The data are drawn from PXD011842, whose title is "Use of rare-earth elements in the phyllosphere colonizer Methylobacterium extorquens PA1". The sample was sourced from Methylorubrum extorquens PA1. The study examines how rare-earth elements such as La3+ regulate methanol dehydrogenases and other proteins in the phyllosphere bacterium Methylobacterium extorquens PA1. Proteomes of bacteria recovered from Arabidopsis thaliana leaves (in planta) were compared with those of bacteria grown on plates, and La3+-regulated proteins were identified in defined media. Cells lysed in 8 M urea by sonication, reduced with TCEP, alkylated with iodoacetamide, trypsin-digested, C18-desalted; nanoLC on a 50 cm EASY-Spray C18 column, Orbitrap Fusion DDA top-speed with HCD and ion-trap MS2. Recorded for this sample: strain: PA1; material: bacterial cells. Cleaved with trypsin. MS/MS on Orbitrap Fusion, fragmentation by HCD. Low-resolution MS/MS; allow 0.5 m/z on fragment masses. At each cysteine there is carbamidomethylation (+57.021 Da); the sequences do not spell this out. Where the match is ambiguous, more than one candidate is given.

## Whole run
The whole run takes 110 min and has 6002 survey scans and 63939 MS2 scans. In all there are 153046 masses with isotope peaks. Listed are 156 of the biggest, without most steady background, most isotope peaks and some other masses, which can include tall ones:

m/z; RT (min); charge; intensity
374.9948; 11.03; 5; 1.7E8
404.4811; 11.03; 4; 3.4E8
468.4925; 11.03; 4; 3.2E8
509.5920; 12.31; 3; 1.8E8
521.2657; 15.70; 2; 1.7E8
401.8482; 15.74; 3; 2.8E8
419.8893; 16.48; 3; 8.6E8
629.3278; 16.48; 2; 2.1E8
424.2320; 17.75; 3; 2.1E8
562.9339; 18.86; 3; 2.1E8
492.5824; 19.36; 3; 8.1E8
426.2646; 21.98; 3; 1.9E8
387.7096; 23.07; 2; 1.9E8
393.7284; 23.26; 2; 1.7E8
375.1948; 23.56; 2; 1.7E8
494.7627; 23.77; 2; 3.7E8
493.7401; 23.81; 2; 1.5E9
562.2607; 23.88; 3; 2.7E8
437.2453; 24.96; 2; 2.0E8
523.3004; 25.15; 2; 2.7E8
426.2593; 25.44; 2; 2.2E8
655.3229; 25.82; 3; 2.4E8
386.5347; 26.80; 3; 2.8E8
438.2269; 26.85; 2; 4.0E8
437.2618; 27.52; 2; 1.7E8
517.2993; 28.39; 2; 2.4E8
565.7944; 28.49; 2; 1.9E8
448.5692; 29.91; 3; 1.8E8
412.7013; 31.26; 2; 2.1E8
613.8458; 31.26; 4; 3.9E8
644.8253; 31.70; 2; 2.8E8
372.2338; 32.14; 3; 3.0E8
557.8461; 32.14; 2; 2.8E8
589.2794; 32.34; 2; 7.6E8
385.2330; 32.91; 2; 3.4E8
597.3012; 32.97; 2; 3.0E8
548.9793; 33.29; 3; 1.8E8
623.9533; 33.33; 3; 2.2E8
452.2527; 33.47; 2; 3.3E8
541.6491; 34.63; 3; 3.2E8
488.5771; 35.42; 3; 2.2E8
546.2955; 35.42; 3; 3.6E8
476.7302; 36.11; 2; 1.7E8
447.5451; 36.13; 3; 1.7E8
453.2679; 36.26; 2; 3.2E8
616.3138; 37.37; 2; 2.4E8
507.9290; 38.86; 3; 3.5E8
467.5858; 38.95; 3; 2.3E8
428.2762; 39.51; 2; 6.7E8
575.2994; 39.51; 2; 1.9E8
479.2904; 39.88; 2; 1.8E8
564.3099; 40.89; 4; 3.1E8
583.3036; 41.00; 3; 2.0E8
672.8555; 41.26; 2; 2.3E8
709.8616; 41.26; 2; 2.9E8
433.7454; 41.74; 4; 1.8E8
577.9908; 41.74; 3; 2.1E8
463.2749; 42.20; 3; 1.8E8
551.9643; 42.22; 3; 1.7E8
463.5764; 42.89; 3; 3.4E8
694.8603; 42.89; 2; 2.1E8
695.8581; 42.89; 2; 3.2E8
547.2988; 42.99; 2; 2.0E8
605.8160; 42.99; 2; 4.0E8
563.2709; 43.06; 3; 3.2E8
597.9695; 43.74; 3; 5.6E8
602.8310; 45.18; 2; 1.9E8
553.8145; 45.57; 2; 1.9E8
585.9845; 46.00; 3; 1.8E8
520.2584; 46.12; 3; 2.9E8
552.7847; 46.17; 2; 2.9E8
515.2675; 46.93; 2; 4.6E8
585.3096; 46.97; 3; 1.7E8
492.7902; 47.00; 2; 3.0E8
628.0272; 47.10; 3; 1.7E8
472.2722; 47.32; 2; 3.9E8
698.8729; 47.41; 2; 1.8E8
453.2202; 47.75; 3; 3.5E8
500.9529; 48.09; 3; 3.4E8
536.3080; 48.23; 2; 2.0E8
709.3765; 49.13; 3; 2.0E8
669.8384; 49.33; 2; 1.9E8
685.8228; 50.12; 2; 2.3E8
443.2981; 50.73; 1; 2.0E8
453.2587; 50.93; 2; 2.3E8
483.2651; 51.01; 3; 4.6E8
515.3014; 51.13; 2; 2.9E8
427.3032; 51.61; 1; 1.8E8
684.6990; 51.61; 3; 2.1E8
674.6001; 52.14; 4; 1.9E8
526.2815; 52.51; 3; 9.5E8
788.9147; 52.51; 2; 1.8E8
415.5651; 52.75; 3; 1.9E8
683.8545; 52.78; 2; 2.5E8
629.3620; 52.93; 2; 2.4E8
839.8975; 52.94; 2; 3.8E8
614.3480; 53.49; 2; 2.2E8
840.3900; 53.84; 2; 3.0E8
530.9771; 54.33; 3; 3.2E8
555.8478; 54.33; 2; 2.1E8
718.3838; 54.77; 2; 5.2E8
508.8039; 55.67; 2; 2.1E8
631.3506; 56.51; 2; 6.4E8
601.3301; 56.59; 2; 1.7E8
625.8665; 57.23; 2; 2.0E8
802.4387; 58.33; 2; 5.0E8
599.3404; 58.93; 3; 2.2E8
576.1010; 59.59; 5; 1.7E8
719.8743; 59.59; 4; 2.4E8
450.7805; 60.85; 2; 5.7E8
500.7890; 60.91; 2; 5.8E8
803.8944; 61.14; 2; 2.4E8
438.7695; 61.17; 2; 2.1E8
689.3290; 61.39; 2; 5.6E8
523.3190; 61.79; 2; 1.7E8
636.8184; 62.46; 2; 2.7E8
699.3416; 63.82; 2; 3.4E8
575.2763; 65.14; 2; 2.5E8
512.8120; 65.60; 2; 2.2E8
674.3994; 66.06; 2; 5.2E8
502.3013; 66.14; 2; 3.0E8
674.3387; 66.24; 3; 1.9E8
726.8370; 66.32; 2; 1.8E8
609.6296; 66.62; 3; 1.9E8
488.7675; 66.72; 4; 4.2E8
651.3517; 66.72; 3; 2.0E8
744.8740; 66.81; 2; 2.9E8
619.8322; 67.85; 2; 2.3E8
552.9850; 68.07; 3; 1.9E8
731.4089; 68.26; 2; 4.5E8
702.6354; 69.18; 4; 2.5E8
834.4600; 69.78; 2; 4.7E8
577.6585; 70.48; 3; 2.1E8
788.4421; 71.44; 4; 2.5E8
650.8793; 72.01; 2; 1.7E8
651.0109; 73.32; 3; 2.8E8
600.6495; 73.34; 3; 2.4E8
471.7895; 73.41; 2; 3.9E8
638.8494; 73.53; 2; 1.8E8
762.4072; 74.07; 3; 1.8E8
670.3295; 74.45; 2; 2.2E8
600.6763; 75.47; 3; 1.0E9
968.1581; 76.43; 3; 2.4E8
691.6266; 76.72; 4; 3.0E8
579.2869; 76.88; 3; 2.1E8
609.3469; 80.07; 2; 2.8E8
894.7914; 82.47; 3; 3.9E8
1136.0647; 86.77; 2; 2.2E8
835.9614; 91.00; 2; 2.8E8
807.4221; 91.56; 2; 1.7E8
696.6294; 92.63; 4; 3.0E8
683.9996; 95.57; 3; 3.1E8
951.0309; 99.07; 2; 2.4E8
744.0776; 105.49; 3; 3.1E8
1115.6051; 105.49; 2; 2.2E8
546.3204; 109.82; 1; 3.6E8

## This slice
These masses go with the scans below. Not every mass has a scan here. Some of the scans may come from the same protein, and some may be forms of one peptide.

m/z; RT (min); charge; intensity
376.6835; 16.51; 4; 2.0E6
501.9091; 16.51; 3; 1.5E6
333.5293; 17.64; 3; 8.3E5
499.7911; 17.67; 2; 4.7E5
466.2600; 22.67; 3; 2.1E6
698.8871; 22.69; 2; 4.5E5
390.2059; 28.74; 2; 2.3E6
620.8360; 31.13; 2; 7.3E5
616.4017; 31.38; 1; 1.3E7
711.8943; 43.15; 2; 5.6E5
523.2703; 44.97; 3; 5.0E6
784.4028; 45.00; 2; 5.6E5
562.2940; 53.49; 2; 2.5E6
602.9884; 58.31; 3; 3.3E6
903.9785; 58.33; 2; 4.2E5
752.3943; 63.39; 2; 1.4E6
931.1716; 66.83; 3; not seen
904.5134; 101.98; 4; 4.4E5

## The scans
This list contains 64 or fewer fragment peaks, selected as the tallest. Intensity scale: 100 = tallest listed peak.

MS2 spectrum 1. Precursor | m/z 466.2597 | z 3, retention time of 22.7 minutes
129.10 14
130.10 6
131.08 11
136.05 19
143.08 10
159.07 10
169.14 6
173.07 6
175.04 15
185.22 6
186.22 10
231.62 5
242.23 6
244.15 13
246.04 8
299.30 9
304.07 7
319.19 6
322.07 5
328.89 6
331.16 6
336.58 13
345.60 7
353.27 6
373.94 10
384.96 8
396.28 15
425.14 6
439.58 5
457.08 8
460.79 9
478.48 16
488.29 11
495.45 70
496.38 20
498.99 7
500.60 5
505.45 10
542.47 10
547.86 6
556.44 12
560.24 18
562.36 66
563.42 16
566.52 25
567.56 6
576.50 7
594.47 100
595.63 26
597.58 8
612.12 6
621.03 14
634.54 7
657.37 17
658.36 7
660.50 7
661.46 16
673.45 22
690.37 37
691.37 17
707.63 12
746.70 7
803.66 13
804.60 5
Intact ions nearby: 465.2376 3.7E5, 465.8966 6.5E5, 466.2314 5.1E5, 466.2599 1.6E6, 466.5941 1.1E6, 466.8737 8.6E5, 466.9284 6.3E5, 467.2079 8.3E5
Shortlist:
- RAPAVVIQGSNER | 99%
Peak labels: 594.47 b_6, 495.45 b_5, 562.36 y_5, 690.37 y_6, 595.63 b_6 M+1, 496.38 b_5 M+1, 691.37 y_6 M+1, 563.42 y_5 M+1, 396.28 b_4, 621.03 y_12^2, 707.63 b_7, 488.29 y_4-NH3, 505.45 y_4

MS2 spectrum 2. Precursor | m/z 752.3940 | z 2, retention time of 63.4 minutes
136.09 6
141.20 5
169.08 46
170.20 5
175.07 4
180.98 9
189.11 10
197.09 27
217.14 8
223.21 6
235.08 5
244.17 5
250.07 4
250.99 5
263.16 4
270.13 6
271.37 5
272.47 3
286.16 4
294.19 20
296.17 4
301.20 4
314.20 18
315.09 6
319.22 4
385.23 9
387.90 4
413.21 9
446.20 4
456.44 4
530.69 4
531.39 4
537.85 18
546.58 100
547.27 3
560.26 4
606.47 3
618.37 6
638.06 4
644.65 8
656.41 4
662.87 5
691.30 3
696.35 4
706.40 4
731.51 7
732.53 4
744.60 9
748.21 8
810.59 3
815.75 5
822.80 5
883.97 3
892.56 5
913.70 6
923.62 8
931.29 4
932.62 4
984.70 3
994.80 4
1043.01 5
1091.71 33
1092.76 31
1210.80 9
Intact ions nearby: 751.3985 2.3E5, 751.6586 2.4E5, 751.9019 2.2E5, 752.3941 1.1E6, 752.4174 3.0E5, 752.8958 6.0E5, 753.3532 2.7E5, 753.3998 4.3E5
Shortlist:
- SEPVPATGFSIGVSR | 99%
Peak labels: 546.58 y_11^2, 1091.71 y_11, 314.20 b_3, 189.11 a_2, 385.23 a_4, 413.21 b_4, 644.65 y_13^2, 923.62 y_9, 217.14 b_2, 618.37 y_6, 244.17 y_2-H2O, 286.16 a_3, 531.39 y_5, 296.17 b_3-H2O, 175.07 y_1

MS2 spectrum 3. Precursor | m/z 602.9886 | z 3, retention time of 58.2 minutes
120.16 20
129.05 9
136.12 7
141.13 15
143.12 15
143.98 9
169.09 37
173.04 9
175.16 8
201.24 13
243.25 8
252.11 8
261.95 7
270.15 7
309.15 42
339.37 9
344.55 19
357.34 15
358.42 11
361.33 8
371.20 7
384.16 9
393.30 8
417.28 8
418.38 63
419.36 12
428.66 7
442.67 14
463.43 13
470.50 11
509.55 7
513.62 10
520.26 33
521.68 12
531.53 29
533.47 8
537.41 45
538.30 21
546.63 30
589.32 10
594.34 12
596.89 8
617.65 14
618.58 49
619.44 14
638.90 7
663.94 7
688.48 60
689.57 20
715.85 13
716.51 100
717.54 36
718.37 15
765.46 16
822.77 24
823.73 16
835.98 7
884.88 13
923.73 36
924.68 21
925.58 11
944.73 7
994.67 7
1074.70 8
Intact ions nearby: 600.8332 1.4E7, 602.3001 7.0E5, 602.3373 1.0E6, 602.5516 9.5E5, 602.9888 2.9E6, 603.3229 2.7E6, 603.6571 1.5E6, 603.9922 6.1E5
Against scan 2, this peptide measures about 303.17 Da heavier. Shared peaks include that scan's y_1, y_5, y_6, y_9 and y_11^2. Moved by the same mass: that scan's b_2 to 520.26 (b_4 here), b_3 to 617.65 (b_5 here), b_4 to 716.51 (b_6 here).
Shortlist:
- FRSEPVPATGFSIGVSR | 99%
Peak labels: 716.51 b_6, 418.38 y_4, 688.48 a_6, 618.58 y_6, 309.15 b_5^2, 923.73 y_9, 717.54 b_6 M+1, 520.26 b_4, 546.63 y_11^2, 531.53 y_5, 822.77 y_8, 924.68 y_9 M+1, 120.16 immonium F, 823.73 y_8 M+1, 765.46 y_7, 617.65 b_5, 619.44 y_6 M+1, 419.36 y_4 M+1, 361.33 y_3, 175.16 y_1, 1074.70 y_11-NH3, 994.67 y_10, 638.90 b_12^2

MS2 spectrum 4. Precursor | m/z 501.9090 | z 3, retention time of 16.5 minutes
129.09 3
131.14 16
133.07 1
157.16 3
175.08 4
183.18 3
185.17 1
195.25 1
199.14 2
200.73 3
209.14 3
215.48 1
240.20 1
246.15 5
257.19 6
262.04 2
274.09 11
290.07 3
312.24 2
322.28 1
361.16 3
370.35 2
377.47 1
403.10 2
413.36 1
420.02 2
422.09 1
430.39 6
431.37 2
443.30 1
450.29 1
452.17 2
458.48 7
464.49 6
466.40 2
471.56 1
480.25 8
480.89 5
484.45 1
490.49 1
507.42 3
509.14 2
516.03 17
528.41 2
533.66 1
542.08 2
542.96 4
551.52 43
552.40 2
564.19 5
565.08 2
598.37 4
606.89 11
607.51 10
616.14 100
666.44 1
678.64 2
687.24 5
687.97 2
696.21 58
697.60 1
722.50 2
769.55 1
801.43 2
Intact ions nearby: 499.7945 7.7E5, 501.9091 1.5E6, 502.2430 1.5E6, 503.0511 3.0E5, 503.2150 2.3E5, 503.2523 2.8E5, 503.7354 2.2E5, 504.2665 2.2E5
Shortlist:
- LCEAAGYGHDRVR | 99%
Peak labels: 616.14 y_11^2 or b_11^2, 696.21 y_12^2, 551.52 y_10^2, 516.03 y_9^2, 274.09 y_2 or b_2, 606.89 b_11-H2O^2 or y_11-H2O^2, 430.39 y_3, 246.15 a_2, 175.08 y_1, 157.16 y_1-H2O, 403.10 b_3, 431.37 y_3 M+1

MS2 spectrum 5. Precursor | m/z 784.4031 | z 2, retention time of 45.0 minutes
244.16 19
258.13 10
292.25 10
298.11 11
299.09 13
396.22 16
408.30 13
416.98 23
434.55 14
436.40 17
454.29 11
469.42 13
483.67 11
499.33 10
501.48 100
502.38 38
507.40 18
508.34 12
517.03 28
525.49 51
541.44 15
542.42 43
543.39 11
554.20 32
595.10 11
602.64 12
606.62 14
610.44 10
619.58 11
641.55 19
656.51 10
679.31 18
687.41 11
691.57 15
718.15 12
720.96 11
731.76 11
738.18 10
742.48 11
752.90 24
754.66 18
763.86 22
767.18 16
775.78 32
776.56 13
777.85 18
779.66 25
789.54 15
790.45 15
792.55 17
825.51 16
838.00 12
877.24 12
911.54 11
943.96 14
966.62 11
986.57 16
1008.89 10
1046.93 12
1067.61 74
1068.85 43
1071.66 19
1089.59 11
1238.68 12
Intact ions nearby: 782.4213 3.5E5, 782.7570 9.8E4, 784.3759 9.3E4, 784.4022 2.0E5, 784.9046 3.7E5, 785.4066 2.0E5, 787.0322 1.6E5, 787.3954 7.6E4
Shortlist:
- FGSVAGGGRYDGLVGR | 90%
Peak labels: 501.48 y_5, 1067.61 b_11, 525.49 y_10^2, 502.38 y_5 M+1, 775.78 prec-H2O^2, 554.20 y_11^2, 779.66 y_7, 789.54 b_9, 292.25 b_3

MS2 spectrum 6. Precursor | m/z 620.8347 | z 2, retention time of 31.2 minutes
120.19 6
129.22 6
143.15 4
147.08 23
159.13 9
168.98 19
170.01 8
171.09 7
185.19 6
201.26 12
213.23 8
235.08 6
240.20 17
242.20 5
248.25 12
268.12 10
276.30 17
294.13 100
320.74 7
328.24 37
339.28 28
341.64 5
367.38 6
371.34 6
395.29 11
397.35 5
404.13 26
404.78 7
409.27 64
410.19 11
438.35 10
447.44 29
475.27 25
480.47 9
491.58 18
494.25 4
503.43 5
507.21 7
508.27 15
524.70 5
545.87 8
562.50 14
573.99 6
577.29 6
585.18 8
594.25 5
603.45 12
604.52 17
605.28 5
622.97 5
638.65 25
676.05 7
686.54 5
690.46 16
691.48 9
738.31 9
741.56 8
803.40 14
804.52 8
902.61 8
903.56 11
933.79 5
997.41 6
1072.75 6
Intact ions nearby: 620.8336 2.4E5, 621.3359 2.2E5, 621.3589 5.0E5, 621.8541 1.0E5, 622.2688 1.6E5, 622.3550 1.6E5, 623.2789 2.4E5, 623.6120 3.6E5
Against scan 1, the neutral mass is about 156.10 Da lighter. Shared peaks include that scan's y_5 and y_6. Shifted by that mass: that scan's b_4 to 240.20 (b_3 here), b_5 to 339.28 (b_4 here), b_6 to 438.35 (b_5 here).
Shortlist:
- APAVVIQGSNER | 90%
Peak labels: 339.28 b_4, 168.98 b_2, 240.20 b_3, 690.46 y_6, 562.50 y_5, 803.40 y_7, 438.35 b_5, 691.48 y_6 M+1, 804.52 y_7 M+1, 902.61 y_8, 1072.75 y_10

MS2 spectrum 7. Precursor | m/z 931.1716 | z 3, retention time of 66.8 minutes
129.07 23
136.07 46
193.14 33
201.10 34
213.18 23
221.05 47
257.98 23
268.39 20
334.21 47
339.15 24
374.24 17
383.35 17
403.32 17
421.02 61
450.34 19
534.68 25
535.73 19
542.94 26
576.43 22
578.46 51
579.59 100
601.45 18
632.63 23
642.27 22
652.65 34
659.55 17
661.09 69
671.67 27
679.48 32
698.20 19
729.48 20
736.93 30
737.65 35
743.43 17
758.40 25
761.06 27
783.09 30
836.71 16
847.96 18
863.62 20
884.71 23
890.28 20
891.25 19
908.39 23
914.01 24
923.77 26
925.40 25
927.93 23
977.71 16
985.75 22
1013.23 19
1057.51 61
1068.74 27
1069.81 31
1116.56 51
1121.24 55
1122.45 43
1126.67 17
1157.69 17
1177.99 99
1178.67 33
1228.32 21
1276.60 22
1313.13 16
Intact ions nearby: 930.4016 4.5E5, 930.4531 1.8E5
Shortlist:
- APAVVIQGSNEREAGEVQIKDLIAGAR | 90%
Peak labels: 1177.99 y_22^2, 1057.51 y_20^2, 1121.24 y_21^2, 679.48 b_7, 542.94 y_10^2, 925.40 prec-H2O^3, 339.15 b_4, 927.93 y_17^2, 1276.60 y_24^2, 863.62 y_16^2, 374.24 y_4

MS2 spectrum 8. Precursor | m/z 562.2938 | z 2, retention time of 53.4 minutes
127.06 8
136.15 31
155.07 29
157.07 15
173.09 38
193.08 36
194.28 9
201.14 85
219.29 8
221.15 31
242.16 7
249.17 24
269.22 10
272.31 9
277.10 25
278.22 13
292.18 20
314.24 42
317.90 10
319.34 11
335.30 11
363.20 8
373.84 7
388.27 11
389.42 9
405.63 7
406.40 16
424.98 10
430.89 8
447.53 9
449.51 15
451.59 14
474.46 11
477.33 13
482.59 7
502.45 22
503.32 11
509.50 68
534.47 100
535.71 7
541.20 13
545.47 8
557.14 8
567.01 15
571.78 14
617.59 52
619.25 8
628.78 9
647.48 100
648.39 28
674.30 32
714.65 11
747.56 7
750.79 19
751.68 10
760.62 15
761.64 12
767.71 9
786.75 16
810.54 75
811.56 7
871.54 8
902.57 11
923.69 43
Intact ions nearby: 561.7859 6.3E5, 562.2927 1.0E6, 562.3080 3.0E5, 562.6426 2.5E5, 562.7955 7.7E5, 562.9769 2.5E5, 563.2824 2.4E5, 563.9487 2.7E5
Shortlist:
- AELYLGAAGMK | 99%
Peak labels: 647.48 y_7, 534.47 y_6, 201.14 b_2, 810.54 y_8, 923.69 y_9, 314.24 b_3, 173.09 a_2, 136.15 immonium Y, 648.39 y_7 M+1, 406.40 y_4, 449.51 a_4, 477.33 b_4 or y_5, 388.27 y_4-H2O, 335.30 y_3, 811.56 y_8 M+1

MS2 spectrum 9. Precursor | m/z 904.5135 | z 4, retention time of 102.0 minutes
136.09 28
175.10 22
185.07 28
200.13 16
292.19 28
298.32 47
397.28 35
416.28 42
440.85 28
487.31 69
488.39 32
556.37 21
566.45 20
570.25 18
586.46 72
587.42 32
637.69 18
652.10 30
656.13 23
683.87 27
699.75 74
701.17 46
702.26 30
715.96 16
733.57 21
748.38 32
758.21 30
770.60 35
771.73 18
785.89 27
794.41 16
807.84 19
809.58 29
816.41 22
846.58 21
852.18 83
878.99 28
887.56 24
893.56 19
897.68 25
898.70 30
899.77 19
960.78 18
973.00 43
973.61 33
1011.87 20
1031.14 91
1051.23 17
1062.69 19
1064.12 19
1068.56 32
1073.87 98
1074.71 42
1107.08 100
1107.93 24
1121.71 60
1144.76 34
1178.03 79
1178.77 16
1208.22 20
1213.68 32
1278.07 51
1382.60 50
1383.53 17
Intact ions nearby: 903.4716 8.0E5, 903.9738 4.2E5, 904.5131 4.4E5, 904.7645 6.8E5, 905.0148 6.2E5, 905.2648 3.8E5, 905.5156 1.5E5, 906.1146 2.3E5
Shortlist:
- SPLVEGAAKPGPVVVLVLDRENIAEYQALVAQLR | 99%
Peak labels: 1073.87 y_30^3, 1178.03 b_23^2, 699.75 y_6, 586.46 y_5, 487.31 y_4, 1278.07 b_25^2, 298.32 b_3, 973.00 b_28^3, 416.28 y_3, 770.60 y_7, 397.28 b_4, 1144.76 y_32^3, 1213.68 b_24^2, 587.42 y_5 M+1, 758.21 b_16^2, 898.70 y_8, 652.10 b_14^2, 809.58 y_14^2 or b_24^3, 185.07 b_2, 136.09 immonium Y, 785.89 b_23^3, 887.56 y_15^2, 175.10 y_1, 1011.87 y_28^3, 1064.12 b_21^2, 807.84 b_17^2, 899.77 y_8 M+1, 771.73 y_7 M+1, 1051.23 y_18^2

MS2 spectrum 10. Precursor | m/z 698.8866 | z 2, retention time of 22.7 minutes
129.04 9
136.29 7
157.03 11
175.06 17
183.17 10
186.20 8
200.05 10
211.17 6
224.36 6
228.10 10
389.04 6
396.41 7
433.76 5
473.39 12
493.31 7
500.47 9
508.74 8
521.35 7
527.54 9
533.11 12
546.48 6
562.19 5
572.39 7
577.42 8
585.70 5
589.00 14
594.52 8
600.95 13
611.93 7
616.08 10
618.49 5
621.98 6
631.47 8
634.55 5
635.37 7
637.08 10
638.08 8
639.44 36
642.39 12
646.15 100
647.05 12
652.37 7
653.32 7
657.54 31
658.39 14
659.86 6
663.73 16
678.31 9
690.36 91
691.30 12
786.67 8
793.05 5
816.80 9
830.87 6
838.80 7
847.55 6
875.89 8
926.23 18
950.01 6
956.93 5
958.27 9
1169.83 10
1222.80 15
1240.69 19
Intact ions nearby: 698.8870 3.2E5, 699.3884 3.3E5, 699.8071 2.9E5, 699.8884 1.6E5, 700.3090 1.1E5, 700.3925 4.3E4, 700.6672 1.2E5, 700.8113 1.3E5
Same neutral mass as scan 1, at another charge and at about the same time. Shared peaks include scan 1's b_4, b_6, y_5 and y_6.
Shortlist:
- RAPAVVIQGSNER | 99%
Peak labels: 690.36 y_6, 1240.69 y_12, 175.06 y_1, 1222.80 b_12, 691.30 y_6 M+1, 157.03 y_1-H2O, 1169.83 y_11, 228.10 b_2, 200.05 a_2, 129.04 a_1, 594.52 b_6, 577.42 b_6-NH3, 396.41 b_4, 211.17 b_2-NH3, 562.19 y_5

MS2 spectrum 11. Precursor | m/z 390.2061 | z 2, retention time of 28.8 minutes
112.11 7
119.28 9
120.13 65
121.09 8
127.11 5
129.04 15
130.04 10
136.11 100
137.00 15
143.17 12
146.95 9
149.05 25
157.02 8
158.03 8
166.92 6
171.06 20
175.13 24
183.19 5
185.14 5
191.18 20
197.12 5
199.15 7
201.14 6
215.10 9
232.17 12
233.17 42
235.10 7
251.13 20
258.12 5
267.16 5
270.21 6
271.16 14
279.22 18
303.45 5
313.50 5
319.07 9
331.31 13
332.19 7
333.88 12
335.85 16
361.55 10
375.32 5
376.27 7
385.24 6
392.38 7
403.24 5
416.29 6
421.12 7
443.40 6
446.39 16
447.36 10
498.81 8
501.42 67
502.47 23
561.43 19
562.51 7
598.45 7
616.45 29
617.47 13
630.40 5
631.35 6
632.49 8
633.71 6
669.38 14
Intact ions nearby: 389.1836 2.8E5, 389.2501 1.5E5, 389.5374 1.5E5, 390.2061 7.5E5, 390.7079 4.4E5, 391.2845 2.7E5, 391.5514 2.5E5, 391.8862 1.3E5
Shortlist:
- YDGLVGR | 99%
Peak labels: 501.42 y_5, 616.45 y_6, 175.13 y_1, 502.47 y_5 M+1, 251.13 a_2, 279.22 b_2, 617.47 y_6 M+1, 331.31 y_3, 232.17 y_2, 598.45 y_6-H2O

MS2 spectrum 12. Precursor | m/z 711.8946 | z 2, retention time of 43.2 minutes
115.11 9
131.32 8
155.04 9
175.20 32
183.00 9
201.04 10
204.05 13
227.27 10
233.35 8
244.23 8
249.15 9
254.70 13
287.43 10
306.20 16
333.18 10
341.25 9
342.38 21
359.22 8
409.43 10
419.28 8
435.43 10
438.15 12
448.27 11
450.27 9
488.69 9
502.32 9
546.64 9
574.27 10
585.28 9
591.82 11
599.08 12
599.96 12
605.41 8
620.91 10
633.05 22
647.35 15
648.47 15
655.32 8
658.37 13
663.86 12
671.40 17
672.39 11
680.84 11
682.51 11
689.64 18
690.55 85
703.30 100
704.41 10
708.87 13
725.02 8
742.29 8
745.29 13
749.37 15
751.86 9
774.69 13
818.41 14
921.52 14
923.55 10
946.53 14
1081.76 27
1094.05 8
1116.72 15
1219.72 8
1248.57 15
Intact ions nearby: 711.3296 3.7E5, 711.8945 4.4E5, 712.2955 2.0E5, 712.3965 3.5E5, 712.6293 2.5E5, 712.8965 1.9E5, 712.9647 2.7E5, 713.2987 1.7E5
Shortlist: unassigned

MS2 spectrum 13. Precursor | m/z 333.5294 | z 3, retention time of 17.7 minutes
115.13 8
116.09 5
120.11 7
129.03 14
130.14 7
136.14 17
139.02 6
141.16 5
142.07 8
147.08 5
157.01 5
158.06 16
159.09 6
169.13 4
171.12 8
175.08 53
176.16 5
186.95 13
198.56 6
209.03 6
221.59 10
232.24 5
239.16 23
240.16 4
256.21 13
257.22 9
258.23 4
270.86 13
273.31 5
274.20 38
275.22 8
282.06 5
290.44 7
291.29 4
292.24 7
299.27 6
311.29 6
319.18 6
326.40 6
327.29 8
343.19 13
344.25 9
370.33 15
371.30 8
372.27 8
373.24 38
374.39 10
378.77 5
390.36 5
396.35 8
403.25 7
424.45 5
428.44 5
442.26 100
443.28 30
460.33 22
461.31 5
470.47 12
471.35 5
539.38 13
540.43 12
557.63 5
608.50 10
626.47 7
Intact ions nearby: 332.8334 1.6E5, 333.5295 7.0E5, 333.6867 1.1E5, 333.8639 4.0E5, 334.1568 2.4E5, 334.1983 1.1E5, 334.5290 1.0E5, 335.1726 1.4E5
Shortlist:
- VRADPSVVR | 99%
Peak labels: 442.26 b_4, 175.08 y_1, 274.20 y_2, 373.24 y_3, 443.28 b_4 M+1, 239.16 b_2-NH3, 460.33 y_4, 256.21 b_2, 539.38 b_5 or y_5-H2O, 374.39 y_3 M+1, 221.59 b_4^2 or y_4-H2O^2, 327.29 b_3, 372.27 y_7^2, 299.27 a_3, 461.31 y_4 M+1

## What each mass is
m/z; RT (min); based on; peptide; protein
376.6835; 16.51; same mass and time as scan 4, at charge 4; LCEAAGYGHDRVR; hisS
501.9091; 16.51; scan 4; LCEAAGYGHDRVR; hisS
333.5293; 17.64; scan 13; VRADPSVVR; hisS
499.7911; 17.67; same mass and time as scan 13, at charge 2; VRADPSVVR; hisS
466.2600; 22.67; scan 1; RAPAVVIQGSNER; hisS
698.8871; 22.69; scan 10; RAPAVVIQGSNER; hisS
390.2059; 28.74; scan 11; YDGLVGR; hisS
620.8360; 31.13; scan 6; APAVVIQGSNER; hisS
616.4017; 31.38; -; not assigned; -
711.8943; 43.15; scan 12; not assigned; -
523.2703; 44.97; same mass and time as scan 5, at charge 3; FGSVAGGGRYDGLVGR; hisS
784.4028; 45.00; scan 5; FGSVAGGGRYDGLVGR; hisS
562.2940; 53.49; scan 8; AELYLGAAGMK; hisS
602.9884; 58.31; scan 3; FRSEPVPATGFSIGVSR; hisS
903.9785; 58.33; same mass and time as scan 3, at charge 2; FRSEPVPATGFSIGVSR; hisS
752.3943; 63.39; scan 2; SEPVPATGFSIGVSR; hisS
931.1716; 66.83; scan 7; APAVVIQGSNEREAGEVQIKDLIAGAR; hisS
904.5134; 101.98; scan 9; SPLVEGAAKPGPVVVLVLDRENIAEYQALVAQLR; hisS

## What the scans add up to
- Scans 1, 2, 3, 4, 5, 6, 7, 8, 9, 10, 11 and 13: 11 peptides of Histidine--tRNA ligase (hisS, A0AAX3WJ73, Methylorubrum extorquens). These scans cover residues 289-308, 336-368, 378-411, 417-427 and 437-464 of its 503 residues.